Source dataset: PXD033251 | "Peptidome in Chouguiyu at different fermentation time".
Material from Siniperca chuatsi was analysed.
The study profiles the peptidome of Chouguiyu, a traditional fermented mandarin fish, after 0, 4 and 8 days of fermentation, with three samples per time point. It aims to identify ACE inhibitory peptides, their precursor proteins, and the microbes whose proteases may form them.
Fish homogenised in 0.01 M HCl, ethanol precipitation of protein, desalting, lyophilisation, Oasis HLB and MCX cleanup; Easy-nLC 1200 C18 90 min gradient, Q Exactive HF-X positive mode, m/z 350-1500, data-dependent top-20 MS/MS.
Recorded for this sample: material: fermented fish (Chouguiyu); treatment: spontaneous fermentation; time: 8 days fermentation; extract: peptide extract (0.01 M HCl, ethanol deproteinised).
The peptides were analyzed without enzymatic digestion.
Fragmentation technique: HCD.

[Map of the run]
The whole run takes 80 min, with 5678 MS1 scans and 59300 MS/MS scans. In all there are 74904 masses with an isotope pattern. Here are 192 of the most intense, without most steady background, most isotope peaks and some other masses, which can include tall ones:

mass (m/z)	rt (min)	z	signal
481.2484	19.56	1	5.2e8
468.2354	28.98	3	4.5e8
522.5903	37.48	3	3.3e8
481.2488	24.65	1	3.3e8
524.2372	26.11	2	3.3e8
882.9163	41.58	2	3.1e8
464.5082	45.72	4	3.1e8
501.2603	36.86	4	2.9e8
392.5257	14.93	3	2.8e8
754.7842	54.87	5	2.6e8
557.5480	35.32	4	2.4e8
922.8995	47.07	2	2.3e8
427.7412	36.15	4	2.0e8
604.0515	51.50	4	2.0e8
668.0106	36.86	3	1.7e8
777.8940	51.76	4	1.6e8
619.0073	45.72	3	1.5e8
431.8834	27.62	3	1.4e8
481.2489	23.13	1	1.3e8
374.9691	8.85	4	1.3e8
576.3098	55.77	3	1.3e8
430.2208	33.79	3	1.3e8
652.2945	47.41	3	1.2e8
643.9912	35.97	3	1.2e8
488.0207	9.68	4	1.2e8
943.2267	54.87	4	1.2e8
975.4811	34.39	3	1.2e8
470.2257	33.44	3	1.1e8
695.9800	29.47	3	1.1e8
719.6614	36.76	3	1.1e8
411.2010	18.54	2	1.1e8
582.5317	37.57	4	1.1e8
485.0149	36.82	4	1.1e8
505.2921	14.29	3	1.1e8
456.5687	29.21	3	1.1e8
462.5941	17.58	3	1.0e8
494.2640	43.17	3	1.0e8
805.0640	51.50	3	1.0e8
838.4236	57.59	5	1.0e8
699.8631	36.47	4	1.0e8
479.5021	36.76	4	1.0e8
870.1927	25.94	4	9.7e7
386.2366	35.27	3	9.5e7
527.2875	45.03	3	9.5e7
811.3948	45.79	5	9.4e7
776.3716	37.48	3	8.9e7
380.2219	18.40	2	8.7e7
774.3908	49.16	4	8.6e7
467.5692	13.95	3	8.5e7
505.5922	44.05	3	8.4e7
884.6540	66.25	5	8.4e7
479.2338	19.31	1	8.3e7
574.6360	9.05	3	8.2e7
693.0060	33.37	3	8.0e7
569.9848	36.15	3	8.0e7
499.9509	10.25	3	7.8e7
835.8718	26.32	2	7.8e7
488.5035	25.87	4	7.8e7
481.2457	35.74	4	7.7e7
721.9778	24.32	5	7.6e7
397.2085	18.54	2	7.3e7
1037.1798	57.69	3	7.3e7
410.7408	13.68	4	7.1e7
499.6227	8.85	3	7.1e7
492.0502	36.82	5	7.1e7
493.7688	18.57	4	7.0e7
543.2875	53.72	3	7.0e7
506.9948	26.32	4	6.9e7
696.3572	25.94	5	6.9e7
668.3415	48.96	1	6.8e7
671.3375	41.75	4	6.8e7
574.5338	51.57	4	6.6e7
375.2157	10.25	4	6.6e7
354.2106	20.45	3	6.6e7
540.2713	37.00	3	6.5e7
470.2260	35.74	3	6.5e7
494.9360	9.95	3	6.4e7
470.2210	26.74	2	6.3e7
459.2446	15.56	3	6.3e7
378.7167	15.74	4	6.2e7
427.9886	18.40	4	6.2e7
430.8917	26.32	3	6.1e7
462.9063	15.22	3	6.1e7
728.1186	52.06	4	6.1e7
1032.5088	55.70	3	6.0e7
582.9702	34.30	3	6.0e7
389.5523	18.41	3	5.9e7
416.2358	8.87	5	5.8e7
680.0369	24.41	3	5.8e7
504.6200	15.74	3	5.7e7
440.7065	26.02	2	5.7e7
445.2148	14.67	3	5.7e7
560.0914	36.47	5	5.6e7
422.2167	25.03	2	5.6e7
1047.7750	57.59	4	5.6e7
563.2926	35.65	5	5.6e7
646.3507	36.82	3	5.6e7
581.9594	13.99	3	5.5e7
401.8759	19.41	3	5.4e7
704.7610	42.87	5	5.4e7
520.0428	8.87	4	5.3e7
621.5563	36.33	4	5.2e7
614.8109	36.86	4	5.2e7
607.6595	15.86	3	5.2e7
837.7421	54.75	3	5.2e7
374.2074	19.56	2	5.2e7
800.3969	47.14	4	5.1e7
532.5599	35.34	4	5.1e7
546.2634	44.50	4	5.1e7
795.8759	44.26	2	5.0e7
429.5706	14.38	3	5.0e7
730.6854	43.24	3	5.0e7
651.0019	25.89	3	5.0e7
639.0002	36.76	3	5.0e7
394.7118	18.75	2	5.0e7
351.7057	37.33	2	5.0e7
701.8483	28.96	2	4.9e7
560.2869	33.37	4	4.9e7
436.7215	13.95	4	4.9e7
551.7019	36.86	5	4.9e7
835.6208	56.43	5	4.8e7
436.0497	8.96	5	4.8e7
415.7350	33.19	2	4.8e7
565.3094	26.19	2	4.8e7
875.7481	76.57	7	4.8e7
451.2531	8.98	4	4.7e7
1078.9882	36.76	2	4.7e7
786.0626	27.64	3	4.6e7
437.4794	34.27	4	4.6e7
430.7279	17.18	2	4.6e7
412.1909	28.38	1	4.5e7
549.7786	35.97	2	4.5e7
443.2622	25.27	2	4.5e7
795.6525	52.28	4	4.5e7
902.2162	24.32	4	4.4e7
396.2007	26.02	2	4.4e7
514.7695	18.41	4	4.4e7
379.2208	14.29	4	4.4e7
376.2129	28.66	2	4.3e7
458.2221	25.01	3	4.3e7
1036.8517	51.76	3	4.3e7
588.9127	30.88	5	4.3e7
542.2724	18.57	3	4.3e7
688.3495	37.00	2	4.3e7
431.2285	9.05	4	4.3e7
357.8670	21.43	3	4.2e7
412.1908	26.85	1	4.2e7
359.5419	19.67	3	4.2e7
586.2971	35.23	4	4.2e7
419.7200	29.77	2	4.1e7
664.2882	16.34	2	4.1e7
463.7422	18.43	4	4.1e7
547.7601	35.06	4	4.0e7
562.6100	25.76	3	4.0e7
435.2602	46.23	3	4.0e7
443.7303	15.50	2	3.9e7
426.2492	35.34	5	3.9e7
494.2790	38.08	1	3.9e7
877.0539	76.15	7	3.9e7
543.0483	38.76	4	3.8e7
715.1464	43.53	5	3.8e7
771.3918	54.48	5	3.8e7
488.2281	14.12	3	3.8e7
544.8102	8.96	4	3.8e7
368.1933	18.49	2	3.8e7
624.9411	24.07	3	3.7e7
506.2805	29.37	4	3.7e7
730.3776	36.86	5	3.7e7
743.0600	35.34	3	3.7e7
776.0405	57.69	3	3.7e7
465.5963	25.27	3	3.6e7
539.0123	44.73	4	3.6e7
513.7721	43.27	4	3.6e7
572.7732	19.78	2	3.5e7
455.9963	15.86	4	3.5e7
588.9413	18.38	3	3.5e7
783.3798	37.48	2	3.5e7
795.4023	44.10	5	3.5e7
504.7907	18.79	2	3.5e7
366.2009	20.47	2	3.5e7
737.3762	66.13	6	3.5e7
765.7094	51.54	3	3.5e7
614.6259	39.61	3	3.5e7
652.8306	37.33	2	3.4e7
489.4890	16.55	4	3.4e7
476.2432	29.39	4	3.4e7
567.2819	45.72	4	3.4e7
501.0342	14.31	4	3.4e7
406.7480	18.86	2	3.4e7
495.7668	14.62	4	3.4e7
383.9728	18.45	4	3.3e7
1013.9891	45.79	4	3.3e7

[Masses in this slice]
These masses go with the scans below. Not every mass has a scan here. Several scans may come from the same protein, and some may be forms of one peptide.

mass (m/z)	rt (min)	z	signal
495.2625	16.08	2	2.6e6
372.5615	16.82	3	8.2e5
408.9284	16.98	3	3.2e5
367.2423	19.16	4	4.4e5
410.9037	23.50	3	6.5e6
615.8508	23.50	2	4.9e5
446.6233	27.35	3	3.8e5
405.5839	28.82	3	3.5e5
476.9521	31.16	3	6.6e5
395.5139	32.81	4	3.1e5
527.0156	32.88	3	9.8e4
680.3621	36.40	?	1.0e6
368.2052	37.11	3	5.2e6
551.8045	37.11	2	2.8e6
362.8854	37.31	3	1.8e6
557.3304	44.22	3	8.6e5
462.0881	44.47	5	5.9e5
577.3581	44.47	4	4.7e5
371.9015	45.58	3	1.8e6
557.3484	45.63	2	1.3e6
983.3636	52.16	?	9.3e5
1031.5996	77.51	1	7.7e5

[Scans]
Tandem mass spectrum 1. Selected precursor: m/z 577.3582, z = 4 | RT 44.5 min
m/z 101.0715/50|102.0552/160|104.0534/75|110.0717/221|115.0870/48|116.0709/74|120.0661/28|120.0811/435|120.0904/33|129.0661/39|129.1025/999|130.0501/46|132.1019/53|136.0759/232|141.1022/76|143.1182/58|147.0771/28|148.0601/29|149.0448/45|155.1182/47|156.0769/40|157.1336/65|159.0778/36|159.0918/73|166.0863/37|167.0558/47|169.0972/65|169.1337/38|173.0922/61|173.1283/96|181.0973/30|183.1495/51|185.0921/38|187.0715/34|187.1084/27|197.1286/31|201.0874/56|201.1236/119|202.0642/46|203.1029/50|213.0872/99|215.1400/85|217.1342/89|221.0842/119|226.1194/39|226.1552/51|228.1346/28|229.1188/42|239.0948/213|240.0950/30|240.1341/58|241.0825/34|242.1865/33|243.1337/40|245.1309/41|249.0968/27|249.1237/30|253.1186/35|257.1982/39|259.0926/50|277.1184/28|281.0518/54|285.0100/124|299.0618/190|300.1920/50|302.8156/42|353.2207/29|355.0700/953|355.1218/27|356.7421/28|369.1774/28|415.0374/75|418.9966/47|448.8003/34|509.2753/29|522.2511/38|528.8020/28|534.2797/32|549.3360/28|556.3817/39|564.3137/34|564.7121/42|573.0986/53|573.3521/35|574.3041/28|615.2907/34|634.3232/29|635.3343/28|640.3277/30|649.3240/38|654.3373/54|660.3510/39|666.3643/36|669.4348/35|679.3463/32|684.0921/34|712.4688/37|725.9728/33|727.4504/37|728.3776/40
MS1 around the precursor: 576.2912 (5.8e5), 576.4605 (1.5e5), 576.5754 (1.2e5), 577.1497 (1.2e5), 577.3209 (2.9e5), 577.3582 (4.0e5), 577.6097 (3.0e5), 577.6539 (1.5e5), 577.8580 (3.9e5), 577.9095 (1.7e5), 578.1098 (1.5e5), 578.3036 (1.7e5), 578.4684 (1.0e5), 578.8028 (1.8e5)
Labelled peaks: 102.0552 = immonium E | 240.1341 = b2-H2O | 132.1019 = y1 | 573.0986 = parent-NH3^4 | 300.1920 = y3 | 564.7121 = y16^3 | 728.3776 = b6 | 556.3817 = y5 | 712.4688 = y7 | 669.4348 = y13^2 | 573.3521 = parent-NH3^4+i | 615.2907 = b5 | 448.8003 = y9^2 | 725.9728 = y14^2 | 353.2207 = b3-H2O | 356.7421 = y7^2 | 549.3360 = b9^2
Matches:
1. KEIEDLKIKVVDLAGVKKPAL: 90%

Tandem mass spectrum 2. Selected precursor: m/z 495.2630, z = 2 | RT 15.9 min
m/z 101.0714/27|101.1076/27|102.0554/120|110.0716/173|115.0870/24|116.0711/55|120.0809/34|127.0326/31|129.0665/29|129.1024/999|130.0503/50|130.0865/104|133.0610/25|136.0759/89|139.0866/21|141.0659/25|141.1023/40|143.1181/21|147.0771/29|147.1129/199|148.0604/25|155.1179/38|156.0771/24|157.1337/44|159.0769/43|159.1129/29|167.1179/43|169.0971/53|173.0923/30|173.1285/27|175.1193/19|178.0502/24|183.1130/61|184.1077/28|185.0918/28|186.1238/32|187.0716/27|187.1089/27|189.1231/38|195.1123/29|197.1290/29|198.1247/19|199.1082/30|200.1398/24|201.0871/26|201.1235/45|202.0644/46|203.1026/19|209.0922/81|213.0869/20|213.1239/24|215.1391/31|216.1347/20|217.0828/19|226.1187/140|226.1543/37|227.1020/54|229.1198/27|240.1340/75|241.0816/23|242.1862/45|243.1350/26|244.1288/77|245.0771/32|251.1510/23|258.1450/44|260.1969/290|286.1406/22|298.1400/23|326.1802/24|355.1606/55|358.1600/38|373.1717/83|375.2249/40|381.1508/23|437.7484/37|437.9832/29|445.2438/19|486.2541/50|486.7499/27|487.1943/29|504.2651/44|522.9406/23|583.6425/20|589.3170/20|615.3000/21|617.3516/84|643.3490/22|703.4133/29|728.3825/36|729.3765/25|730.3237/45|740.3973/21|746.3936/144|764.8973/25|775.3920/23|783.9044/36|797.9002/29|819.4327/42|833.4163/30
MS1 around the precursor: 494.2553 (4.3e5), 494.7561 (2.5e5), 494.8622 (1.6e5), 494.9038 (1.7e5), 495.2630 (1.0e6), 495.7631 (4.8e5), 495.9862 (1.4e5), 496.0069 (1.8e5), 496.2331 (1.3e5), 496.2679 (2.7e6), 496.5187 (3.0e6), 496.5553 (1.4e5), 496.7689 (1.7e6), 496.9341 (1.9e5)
Labelled peaks: 129.1024 = y1-H2O | 260.1969 = y2 | 147.1129 = y1 | 746.3936 = y6 | 226.1187 = b2-H2O | 102.0554 = immonium E | 130.0865 = y1-NH3 | 617.3516 = y5 | 373.1717 = b3 | 244.1288 = b2 | 355.1606 = b3-H2O | 227.1020 = b2-NH3 | 486.2541 = b4 | 242.1862 = y2-H2O | 730.3237 = b6 | 504.2651 = y4 | 375.2249 = y3 | 358.1600 = internal-IED | 437.7484 = y7^2 | 728.3825 = y6-H2O | 101.1076 = immonium K | 486.7499 = parent-NH3^2 | 615.3000 = b5 | 216.1347 = a2
Matches:
1. DKEIEDLK: 99%

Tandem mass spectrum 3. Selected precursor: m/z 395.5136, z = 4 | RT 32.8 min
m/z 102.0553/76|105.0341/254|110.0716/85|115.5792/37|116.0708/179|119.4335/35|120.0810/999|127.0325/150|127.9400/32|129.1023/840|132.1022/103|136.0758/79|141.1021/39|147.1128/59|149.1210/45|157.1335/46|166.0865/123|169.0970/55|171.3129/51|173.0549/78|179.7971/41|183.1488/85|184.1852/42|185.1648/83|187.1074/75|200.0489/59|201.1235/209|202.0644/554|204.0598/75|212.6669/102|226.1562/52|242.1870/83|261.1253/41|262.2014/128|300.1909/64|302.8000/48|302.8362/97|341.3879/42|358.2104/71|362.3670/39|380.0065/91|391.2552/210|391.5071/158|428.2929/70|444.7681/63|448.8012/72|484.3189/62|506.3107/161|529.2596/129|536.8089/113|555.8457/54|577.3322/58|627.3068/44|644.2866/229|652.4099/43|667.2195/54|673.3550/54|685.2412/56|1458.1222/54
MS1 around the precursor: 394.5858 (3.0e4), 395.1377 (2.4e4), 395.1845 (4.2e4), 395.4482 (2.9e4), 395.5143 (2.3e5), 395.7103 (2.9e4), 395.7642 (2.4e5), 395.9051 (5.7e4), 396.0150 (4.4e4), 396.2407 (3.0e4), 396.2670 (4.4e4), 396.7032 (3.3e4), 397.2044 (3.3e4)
Against scan 1, this peptide measures about 727.38 Da lighter. The peaks in common include scan 1's y1, y3 and y9^2.
Labelled peaks: 391.2552 = parent-NH3^4 | 506.3107 = y10^2 | 391.5071 = parent-NH3^4+i | 132.1022 = y1 | 242.1870 = b2 | 448.8012 = y9^2 | 428.2929 = y4 | 300.1909 = y3 | 484.3189 = y14^3 | 555.8457 = y11^2
Matches:
1. KIKVVDLAGVKKPAL: 90%

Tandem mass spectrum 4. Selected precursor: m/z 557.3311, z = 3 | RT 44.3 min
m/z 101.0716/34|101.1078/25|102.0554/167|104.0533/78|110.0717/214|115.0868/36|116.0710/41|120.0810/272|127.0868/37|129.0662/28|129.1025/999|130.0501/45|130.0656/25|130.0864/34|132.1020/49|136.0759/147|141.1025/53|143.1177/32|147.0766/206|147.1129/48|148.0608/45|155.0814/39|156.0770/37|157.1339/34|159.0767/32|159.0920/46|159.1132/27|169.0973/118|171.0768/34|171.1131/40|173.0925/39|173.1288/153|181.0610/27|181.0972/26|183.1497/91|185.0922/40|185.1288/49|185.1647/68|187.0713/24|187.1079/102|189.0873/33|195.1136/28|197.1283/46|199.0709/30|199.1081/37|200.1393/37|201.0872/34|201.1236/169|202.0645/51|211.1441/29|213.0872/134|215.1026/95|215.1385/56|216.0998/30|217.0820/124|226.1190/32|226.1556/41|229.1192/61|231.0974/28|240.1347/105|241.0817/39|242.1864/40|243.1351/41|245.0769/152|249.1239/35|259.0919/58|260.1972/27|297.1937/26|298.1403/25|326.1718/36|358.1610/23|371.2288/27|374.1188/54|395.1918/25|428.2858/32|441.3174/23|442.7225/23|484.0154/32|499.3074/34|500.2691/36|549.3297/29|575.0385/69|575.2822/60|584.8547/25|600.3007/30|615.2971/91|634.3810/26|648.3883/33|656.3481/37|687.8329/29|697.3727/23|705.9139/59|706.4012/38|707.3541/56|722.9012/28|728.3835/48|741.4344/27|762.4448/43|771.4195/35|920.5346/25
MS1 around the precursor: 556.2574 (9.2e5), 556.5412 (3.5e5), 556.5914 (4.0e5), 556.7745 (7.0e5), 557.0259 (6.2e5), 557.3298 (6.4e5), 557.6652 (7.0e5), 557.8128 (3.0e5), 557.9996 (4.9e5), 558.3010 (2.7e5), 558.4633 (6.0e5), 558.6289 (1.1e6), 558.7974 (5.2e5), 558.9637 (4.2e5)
Compared with scan 1, this peptide measures about 636.43 Da lighter. The peaks in common include that scan's b5, b6 and b9^2.
Labelled peaks: 147.0766 = y2 | 102.0554 = immonium E | 240.1347 = b2-H2O | 615.2971 = b5 | 705.9139 = b12^2 | 728.3835 = b6 | 762.4448 = b13^2 | 500.2691 = b4 | 648.3883 = b11^2 | 549.3297 = b9^2 | 129.0662 = y2-H2O | 371.2288 = b3 | 101.1078 = a1
Matches:
1. KEIEDLKIKVVDLAG: 90%

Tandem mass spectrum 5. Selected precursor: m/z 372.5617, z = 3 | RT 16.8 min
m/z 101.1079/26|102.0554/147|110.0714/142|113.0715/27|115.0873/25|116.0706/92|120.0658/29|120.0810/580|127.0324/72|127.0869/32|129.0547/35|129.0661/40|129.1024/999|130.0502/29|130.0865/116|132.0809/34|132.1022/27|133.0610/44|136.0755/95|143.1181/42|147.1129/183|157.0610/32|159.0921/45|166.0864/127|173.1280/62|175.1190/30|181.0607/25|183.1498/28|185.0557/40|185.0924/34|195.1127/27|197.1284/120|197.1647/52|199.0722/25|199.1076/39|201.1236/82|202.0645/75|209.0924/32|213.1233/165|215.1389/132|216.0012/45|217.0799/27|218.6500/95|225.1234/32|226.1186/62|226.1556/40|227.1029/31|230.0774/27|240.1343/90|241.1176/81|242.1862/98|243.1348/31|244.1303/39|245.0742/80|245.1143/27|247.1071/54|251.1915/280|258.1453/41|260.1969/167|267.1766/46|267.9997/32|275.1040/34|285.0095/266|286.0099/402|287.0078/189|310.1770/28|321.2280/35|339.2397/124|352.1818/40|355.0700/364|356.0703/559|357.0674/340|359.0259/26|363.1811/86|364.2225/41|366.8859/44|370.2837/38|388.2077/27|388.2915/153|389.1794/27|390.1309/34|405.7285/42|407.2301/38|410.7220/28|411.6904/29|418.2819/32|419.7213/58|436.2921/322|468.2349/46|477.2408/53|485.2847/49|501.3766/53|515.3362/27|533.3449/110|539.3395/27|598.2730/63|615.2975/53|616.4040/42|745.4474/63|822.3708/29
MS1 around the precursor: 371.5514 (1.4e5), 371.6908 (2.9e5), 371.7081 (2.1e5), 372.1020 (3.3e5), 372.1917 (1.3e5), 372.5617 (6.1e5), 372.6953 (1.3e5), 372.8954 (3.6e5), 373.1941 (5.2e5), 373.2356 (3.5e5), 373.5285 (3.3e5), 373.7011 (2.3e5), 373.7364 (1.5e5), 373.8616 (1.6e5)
Labelled peaks: 129.1024 = y1-H2O | 251.1915 = y4^2 | 147.1129 = y1 | 260.1969 = y2 | 388.2915 = y3 | 102.0554 = immonium E | 130.0865 = y1-NH3 | 242.1862 = y2-H2O | 240.1343 = b2-H2O | 241.1176 = b2-NH3 | 598.2730 = b5-NH3 | 745.4474 = y6 | 501.3766 = y4 | 615.2975 = b5 | 485.2847 = b8^2 | 366.8859 = parent-NH3^3 | 616.4040 = y5 | 364.2225 = y6-H2O^2 | 258.1453 = b2 | 370.2837 = y3-H2O | 101.1079 = a1
Matches:
1. KEIEDLKIK: 99%

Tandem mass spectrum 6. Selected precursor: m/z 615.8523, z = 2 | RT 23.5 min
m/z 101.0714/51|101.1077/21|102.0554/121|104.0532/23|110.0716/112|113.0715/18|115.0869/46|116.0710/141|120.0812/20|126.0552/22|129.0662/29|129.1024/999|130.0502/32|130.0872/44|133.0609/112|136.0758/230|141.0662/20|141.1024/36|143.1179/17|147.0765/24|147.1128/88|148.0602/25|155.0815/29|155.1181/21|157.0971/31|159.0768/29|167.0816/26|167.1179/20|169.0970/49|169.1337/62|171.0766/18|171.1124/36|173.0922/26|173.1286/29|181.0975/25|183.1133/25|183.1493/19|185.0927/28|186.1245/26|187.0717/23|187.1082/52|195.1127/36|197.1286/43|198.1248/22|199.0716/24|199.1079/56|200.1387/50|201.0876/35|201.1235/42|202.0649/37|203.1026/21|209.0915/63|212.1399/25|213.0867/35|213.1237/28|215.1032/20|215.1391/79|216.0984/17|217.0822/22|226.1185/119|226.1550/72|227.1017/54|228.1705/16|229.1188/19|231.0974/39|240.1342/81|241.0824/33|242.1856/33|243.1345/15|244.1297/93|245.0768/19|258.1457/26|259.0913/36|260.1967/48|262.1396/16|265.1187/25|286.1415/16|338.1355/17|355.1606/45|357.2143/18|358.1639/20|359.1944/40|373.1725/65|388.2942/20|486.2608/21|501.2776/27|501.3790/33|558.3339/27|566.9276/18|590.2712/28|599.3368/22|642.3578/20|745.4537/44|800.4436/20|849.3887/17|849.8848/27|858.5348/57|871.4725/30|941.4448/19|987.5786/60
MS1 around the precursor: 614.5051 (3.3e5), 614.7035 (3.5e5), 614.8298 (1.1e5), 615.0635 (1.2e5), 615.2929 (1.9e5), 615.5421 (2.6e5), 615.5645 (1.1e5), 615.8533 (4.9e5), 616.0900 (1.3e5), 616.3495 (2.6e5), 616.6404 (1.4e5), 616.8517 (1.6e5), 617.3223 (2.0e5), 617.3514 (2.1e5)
Against scan 5, this peptide measures about 115.03 Da heavier. The peaks in common include that scan's y1, y2, y3, y4 and y6. Shifted by that mass: that scan's b2 to 373.1725 (b3 here).
Labelled peaks: 129.1024 = y1-H2O | 102.0554 = immonium E | 226.1185 = b2-H2O | 244.1297 = b2 | 147.1128 = y1 | 373.1725 = b3 | 987.5786 = y8 | 858.5348 = y7 | 227.1017 = b2-NH3 | 260.1967 = y2 | 355.1606 = b3-H2O | 745.4537 = y6 | 130.0872 = y1-NH3 | 501.3790 = y4 | 242.1856 = y2-H2O | 558.3339 = y9^2 | 486.2608 = b4 | 101.1077 = immonium K | 388.2942 = y3
Matches:
1. DKEIEDLKIK: 99%

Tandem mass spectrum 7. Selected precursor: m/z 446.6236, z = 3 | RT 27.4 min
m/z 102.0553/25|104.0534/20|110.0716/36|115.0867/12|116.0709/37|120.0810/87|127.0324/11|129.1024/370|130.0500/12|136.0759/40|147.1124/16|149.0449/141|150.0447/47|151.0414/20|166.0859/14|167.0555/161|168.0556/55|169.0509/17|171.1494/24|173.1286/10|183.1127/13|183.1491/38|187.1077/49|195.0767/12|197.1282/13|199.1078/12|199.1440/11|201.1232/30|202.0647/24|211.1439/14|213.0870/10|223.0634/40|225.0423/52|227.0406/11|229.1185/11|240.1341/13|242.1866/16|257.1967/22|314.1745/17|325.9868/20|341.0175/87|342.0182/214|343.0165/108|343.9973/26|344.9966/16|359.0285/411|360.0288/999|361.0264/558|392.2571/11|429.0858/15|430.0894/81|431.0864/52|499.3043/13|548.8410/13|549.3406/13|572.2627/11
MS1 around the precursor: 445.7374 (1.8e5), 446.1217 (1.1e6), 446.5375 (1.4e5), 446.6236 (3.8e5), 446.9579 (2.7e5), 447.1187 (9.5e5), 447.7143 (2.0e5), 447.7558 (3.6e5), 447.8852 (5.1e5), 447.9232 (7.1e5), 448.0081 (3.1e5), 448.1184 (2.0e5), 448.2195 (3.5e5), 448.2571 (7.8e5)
Labelled peaks: 187.1077 = y2 | 242.1866 = b2 | 499.3043 = y10^2 | 549.3406 = y11^2+i | 548.8410 = y11^2 | 392.2571 = y8^2
Matches:
1. IKVVDLAGVKKPA: 90%

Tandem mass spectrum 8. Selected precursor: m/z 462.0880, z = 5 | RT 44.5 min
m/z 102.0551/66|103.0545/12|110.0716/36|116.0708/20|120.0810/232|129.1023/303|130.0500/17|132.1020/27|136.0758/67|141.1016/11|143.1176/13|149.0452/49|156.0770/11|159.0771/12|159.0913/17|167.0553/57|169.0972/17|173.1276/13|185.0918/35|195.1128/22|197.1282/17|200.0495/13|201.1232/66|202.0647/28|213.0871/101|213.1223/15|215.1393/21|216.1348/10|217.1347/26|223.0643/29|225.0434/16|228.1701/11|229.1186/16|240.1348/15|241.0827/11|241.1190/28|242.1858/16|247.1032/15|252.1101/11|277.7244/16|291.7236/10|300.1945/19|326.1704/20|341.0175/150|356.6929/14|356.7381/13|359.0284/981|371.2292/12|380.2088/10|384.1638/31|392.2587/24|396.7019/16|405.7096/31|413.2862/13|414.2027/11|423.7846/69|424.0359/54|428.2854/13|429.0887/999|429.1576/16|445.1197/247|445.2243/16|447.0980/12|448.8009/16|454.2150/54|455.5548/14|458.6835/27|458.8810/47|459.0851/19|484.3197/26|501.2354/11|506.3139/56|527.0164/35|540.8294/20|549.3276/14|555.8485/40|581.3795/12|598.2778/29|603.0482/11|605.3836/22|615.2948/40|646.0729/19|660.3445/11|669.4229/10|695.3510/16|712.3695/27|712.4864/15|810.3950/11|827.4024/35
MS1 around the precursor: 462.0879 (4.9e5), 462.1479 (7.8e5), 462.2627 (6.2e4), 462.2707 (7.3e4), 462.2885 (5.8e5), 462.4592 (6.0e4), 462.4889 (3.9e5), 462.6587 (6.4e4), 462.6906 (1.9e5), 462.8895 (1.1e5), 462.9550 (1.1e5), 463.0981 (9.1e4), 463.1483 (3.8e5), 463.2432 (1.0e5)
The same neutral mass as scan 1, in a different charge state and at about the same time. Recurring here: scan 1's b5, b9^2, y1, y3, y7^2, y9^2 and y13^2.
Labelled peaks: 102.0551 = immonium E | 506.3139 = y10^2 | 458.8810 = parent-NH3^5+i | 615.2948 = b5 | 555.8485 = y11^2 | 527.0164 = y15^3 | 598.2778 = b5-NH3 | 241.1190 = b2-NH3 | 458.6835 = parent-NH3^5 | 132.1020 = y1 | 484.3197 = y14^3 | 392.2587 = y8^2 | 605.3836 = y12^2 | 540.8294 = b9-NH3^2 | 646.0729 = y18^3 | 300.1945 = y3 | 459.0851 = parent-NH3^5+2i | 448.8009 = y9^2 | 240.1348 = b2-H2O | 549.3276 = b9^2 | 356.7381 = y7^2 | 428.2854 = y4 | 371.2292 = b3 | 603.0482 = y17^3 | 669.4229 = y13^2
Matches:
1. KEIEDLKIKVVDLAGVKKPAL: 90%

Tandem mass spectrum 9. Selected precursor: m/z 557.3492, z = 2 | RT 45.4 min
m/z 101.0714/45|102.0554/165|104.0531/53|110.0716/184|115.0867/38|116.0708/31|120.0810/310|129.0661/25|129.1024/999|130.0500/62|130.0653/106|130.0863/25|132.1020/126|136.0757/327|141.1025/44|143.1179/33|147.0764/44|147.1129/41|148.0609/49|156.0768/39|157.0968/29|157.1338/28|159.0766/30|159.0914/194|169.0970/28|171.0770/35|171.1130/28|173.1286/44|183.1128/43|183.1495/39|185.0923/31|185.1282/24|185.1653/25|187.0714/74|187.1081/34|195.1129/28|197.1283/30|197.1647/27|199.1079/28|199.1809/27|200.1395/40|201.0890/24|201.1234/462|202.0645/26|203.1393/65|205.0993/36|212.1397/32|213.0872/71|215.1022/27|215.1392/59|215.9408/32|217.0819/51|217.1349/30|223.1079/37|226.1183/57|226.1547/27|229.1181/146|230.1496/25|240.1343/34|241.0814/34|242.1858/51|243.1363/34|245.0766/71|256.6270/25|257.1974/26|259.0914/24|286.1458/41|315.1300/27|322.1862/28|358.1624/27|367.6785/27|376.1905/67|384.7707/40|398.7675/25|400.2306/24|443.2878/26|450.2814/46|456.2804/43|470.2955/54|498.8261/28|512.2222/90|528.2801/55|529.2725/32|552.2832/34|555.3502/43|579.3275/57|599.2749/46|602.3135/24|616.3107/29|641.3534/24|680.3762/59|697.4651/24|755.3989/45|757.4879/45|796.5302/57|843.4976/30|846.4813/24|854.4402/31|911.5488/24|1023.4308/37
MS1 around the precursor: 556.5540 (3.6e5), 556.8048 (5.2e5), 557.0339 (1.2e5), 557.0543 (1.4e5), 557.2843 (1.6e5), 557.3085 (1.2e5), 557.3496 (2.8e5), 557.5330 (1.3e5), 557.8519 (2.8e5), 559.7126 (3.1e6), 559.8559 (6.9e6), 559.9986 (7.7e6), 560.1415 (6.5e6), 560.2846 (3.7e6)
Labelled peaks: 201.1234 = a2 | 229.1181 = b2 | 203.1393 = y2 | 796.5302 = b7 | 470.2955 = b4 | 757.4879 = y7 | 456.2804 = b8^2 | 443.2878 = y8^2 | 398.7675 = b7^2 | 697.4651 = b6 | 185.1282 = y2-H2O | 911.5488 = b8
Matches:
1. DLKIKVVDLA: 99%

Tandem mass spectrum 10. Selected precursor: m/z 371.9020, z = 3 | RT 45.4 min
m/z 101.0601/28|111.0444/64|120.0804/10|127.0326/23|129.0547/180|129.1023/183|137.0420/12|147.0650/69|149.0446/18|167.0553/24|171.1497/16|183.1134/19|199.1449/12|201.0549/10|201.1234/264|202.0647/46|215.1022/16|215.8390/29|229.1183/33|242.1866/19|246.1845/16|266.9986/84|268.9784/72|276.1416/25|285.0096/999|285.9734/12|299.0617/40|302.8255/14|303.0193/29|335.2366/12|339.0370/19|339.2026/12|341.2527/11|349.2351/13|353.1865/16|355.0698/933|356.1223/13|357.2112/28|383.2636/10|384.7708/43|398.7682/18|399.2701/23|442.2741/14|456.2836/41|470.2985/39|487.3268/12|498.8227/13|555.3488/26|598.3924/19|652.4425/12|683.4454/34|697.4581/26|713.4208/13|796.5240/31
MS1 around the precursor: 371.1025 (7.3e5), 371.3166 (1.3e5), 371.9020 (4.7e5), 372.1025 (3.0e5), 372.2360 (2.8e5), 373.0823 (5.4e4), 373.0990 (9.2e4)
The same neutral mass as scan 9, at another charge and at about the same time. Shared peaks include scan 9's b2, b4, b6, b7, b7^2 and b8^2.
Labelled peaks: 201.1234 = a2 | 456.2836 = b8^2 | 470.2985 = b4 | 229.1183 = b2 | 796.5240 = b7 | 357.2112 = b3 | 697.4581 = b6 | 598.3924 = b5 | 398.7682 = b7^2 | 349.2351 = b6^2 | 339.2026 = b3-H2O
Matches:
1. DLKIKVVDLA: 90%

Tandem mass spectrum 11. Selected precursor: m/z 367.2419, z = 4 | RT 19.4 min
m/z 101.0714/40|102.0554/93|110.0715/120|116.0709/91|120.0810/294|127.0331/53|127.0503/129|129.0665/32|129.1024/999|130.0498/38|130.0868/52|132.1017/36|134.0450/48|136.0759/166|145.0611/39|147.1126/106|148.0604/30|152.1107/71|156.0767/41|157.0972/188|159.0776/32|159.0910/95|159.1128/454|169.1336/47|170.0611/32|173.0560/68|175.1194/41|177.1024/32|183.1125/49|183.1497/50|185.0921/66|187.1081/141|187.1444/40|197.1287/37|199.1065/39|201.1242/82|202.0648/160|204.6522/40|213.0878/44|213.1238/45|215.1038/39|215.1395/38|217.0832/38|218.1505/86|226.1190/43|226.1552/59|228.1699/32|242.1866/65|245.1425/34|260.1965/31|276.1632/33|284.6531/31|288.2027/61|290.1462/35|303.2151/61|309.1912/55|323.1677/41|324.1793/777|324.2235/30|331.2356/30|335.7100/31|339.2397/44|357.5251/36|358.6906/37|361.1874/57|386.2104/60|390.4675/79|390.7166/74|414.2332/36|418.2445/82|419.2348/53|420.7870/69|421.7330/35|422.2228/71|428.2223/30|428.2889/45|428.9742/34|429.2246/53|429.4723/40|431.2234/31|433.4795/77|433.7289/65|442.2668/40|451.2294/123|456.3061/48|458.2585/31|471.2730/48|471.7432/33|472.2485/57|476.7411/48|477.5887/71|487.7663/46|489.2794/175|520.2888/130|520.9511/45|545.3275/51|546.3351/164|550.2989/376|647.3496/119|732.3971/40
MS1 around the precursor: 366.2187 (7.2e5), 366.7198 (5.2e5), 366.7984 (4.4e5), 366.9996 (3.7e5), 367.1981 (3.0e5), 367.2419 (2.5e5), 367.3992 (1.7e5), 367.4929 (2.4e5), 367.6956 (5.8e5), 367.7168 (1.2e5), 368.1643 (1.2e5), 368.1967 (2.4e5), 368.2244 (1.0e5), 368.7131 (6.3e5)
Labelled peaks: 129.1024 = y1-H2O | 147.1126 = y1 | 420.7870 = y8^2 | 242.1866 = y2-H2O | 130.0868 = y1-NH3 | 456.3061 = y9^2 | 213.1238 = b4-NH3^2 | 428.2889 = y4 | 442.2668 = b4 | 228.1699 = b2 | 260.1965 = y2 | 331.2356 = y3
Matches:
1. KVVDLAGVKKPALK: 90%

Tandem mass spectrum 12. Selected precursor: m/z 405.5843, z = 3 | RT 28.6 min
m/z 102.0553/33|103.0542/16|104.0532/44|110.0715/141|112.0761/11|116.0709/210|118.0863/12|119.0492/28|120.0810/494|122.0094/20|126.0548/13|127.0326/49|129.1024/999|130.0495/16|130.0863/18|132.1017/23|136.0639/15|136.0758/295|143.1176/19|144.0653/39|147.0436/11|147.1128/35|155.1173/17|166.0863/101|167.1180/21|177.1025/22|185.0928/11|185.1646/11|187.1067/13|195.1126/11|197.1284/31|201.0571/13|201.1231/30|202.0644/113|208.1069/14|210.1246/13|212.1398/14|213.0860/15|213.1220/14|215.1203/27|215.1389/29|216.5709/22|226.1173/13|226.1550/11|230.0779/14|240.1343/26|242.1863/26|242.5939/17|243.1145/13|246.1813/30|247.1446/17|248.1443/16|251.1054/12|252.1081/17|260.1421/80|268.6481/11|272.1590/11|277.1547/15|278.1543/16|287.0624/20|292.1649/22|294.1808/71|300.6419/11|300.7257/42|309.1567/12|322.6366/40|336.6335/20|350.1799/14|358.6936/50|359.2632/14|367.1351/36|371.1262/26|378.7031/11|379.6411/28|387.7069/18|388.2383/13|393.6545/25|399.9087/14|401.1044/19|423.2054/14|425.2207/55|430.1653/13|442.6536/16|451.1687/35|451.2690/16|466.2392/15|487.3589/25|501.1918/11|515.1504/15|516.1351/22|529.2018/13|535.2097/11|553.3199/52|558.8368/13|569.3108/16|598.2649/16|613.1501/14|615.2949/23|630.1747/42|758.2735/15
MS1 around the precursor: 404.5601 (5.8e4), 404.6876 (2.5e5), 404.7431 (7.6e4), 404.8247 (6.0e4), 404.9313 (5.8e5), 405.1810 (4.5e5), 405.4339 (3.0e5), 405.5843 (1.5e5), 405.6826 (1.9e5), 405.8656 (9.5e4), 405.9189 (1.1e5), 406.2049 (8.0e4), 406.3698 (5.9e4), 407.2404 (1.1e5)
Relative to scan 5, the neutral mass is about 99.07 Da heavier. Shared peaks include that scan's b5. Moved by the same mass, divided by the ion's charge: scan 5's y1 to 246.1813 (y2 here), y2 to 359.2632 (y3 here), y3 to 487.3589 (y4 here), y4^2 to 300.7257 (y5^2 here).
Labelled peaks: 300.7257 = y5^2 | 102.0553 = immonium E | 246.1813 = y2 | 240.1343 = b2-H2O | 487.3589 = y4 | 615.2949 = b5 | 598.2649 = b5-NH3 | 359.2632 = y3 | 399.9087 = parent-NH3^3 | 118.0863 = y1
Matches:
1. KEIEDLKIKV: 85%

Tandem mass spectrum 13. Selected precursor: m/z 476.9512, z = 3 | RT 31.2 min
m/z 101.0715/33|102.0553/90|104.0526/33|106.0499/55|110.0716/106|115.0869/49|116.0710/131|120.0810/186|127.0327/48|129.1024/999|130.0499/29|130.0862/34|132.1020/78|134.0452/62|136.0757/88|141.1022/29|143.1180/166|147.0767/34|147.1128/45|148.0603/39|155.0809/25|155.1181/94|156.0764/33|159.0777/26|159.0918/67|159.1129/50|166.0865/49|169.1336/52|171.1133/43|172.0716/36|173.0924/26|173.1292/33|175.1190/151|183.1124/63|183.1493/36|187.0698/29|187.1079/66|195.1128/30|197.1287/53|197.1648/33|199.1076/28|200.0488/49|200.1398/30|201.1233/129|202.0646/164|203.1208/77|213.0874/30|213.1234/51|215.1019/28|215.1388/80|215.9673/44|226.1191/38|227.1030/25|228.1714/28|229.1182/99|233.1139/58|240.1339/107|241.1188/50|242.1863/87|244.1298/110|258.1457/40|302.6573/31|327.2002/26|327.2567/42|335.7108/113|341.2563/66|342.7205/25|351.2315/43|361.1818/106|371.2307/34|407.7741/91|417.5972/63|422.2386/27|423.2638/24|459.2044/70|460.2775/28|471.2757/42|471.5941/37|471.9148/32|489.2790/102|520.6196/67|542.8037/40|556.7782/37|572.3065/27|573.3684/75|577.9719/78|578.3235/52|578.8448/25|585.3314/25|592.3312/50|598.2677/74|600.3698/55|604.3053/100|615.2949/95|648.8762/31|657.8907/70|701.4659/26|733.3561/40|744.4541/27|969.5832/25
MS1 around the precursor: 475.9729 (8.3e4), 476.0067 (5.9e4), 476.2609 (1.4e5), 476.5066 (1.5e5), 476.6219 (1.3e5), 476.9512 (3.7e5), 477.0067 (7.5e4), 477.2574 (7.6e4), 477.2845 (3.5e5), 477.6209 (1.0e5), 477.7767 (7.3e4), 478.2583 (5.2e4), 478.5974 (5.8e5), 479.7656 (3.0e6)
Against scan 12, the neutral mass is about 214.10 Da heavier. The peaks in common include scan 12's b5. Moved by the same mass, divided by the ion's charge: that scan's y2 to 460.2775 (y4 here), y3 to 573.3684 (y5 here), y4 to 701.4659 (y6 here), y5^2 to 407.7741 (y7^2 here).
Labelled peaks: 240.1339 = b2-H2O | 615.2949 = b5 | 407.7741 = y7^2 | 102.0553 = immonium E | 573.3684 = y5 | 598.2677 = b5-NH3 | 134.0452 = y1 | 233.1139 = y2 | 241.1188 = b2-NH3 | 351.2315 = y6^2 | 471.2757 = parent-NH3^3 | 258.1457 = b2 | 371.2307 = b3 | 460.2775 = y4 | 215.1019 = y2-H2O | 701.4659 = y6 | 342.7205 = y6-NH3^2
Matches:
1. KEIEDLKIKVVD: 90%

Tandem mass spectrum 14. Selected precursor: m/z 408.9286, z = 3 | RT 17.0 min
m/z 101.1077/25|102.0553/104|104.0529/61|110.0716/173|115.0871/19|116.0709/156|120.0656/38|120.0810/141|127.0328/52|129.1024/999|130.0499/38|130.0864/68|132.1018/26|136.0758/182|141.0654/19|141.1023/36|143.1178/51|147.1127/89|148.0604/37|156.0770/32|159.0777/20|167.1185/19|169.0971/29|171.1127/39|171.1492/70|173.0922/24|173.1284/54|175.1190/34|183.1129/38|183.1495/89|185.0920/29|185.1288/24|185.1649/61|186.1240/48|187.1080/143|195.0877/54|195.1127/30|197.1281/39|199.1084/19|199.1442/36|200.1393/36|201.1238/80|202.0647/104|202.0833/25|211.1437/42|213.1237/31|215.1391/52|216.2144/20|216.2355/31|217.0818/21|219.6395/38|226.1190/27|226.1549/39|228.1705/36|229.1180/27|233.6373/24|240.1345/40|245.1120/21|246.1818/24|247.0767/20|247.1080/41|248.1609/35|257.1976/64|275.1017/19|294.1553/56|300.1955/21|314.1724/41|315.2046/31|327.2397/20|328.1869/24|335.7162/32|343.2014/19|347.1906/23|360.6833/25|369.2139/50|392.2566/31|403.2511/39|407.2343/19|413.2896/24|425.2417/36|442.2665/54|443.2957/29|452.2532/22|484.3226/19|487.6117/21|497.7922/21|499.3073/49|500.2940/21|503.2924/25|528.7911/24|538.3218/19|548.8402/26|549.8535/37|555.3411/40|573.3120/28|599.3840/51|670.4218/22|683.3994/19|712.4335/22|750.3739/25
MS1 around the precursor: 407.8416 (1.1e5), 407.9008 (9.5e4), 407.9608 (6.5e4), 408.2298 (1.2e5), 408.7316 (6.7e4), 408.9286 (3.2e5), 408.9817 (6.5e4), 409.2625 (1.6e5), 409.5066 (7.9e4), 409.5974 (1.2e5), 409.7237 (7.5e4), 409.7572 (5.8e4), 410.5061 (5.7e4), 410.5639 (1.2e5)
Compared with scan 7, the neutral mass is about 113.09 Da lighter. Recurring here: that scan's y2, y8^2, y10^2 and y11^2.
Labelled peaks: 187.1080 = y2 | 442.2665 = b4 | 599.3840 = y6 | 499.3073 = y10^2 | 211.1437 = b2-NH3 | 555.3411 = b5 | 403.2511 = parent-NH3^3 | 425.2417 = b4-NH3 | 228.1705 = b2 | 335.7162 = y7^2 | 213.1237 = b4-NH3^2 | 392.2566 = y8^2 | 315.2046 = y3 | 169.0971 = y2-H2O | 443.2957 = y4 | 548.8402 = y11^2 | 101.1077 = a1 | 670.4218 = y7 | 300.1955 = y6^2 | 327.2397 = b3 | 683.3994 = b7 | 538.3218 = b5-NH3
Matches:
1. KVVDLAGVKKPA: 99%

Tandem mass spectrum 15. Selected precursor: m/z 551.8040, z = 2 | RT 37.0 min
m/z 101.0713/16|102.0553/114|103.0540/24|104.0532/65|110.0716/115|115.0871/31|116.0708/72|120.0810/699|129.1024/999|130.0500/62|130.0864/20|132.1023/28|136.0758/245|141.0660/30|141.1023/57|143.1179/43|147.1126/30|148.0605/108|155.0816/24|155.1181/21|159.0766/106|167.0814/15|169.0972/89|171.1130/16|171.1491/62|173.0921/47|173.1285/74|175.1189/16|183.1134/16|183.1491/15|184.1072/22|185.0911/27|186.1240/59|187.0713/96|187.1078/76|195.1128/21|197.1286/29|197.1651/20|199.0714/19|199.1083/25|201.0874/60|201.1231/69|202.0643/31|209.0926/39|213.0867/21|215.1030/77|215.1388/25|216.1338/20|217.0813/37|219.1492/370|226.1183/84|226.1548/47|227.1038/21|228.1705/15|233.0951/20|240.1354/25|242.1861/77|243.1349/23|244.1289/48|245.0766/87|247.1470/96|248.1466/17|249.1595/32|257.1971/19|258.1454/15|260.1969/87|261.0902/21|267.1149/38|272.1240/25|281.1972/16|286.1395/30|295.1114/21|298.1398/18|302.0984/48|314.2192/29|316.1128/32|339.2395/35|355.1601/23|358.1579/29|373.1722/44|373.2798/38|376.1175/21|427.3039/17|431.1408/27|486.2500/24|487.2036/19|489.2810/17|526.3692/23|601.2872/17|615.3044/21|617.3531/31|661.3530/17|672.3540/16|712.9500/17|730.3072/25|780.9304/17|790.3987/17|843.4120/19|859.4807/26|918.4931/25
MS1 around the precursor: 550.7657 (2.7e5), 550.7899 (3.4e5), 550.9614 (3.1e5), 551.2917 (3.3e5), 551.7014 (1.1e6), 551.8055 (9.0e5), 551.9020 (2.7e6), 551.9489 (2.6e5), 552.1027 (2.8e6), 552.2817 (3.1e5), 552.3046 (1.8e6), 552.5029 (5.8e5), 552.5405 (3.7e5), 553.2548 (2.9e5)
Relative to scan 2, the neutral mass is about 113.08 Da heavier. The peaks in common include that scan's b2, b3, b4 and b5. Moved by the same mass: that scan's b6 to 843.4120 (b7 here), y1 to 260.1969 (y2 here), y2 to 373.2798 (y3 here), y4 to 617.3531 (y5 here), y6 to 859.4807 (y7 here).
Labelled peaks: 102.0553 = immonium E | 260.1969 = y2 | 226.1183 = b2-H2O | 242.1861 = y2-H2O | 244.1289 = b2 | 373.1722 = b3 | 373.2798 = y3 | 617.3531 = y5 | 132.1023 = y1 | 859.4807 = y7 | 486.2500 = b4 | 355.1601 = b3-H2O | 227.1038 = b2-NH3 | 615.3044 = b5 | 216.1338 = a2 | 843.4120 = b7
Matches:
1. DKEIEDLKI: 90%

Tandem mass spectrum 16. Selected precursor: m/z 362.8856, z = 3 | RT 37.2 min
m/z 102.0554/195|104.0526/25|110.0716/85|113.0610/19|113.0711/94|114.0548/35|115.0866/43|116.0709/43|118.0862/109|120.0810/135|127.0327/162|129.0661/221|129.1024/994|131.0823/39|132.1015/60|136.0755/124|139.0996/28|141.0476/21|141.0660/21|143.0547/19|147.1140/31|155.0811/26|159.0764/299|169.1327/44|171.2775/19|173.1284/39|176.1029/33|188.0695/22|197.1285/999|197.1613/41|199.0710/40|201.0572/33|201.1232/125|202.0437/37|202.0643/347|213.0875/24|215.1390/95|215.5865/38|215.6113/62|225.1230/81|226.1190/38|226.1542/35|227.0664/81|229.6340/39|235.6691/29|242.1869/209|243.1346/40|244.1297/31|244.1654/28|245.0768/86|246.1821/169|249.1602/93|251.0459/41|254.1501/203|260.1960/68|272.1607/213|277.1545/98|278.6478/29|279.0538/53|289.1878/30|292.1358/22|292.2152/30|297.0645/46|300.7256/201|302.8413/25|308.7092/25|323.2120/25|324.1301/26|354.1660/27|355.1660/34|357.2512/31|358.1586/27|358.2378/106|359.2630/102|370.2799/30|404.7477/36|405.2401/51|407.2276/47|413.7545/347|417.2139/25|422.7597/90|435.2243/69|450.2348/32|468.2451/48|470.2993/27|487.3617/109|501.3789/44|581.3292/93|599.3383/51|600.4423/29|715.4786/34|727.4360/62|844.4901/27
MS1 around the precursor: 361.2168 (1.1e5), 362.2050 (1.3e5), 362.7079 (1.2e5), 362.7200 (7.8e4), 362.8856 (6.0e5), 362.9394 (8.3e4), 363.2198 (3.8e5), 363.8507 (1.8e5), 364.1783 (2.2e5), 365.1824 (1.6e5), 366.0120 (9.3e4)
Relative to scan 12, this peptide measures about 128.10 Da lighter. The peaks in common include that scan's y1, y2, y3, y4 and y5^2.
Labelled peaks: 413.7545 = y7-H2O^2 | 300.7256 = y5^2 | 102.0554 = a1 | 246.1821 = y2 | 118.0862 = y1 | 487.3617 = y4 | 358.2378 = y6^2 | 359.2630 = y3 | 215.1390 = a2 | 422.7597 = y7^2 | 225.1230 = b2-H2O | 243.1346 = b2 | 715.4786 = y6 | 370.2799 = internal-KIK | 292.2152 = y5-NH3^2 | 600.4423 = y5 | 235.6691 = y4-NH3^2 | 470.2993 = y8-H2O^2 | 358.1586 = internal-IED | 354.1660 = b3-H2O
Matches:
1. EIEDLKIKV: 99%

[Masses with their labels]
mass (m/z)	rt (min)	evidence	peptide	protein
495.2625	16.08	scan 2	DKEIEDLK	Troponin I (B9VJM2)
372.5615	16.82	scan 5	KEIEDLKIK	Troponin I (B9VJM2)
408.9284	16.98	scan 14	KVVDLAGVKKPA	Troponin I (B9VJM2)
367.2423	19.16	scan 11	KVVDLAGVKKPALK	Troponin I (B9VJM2)
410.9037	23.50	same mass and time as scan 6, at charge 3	DKEIEDLKIK	Troponin I (B9VJM2)
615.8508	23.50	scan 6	DKEIEDLKIK	Troponin I (B9VJM2)
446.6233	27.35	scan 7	IKVVDLAGVKKPA	Troponin I (B9VJM2)
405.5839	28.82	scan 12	KEIEDLKIKV	Troponin I (B9VJM2)
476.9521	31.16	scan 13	KEIEDLKIKVVD	Troponin I (B9VJM2)
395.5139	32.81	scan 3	KIKVVDLAGVKKPAL	Troponin I (B9VJM2)
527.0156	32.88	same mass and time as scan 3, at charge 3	KIKVVDLAGVKKPAL	Troponin I (B9VJM2)
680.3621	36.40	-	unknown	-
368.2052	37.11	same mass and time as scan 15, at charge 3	DKEIEDLKI	Troponin I (B9VJM2)
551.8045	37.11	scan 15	DKEIEDLKI	Troponin I (B9VJM2)
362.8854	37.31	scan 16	EIEDLKIKV	Troponin I (B9VJM2)
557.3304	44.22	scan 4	KEIEDLKIKVVDLAG	Troponin I (B9VJM2)
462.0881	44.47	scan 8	KEIEDLKIKVVDLAGVKKPAL	Troponin I (B9VJM2)
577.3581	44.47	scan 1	KEIEDLKIKVVDLAGVKKPAL	Troponin I (B9VJM2)
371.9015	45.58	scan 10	DLKIKVVDLA	Troponin I (B9VJM2)
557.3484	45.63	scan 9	DLKIKVVDLA	Troponin I (B9VJM2)
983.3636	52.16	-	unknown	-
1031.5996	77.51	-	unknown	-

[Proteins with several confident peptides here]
- Scans 1, 2, 3, 4, 5, 6, 7, 8, 9, 10, 11, 12, 13, 14, 15 and 16: 14 peptides of Troponin I (B9VJM2, Siniperca chuatsi). These scans cover residues 86-108 of its 171 residues.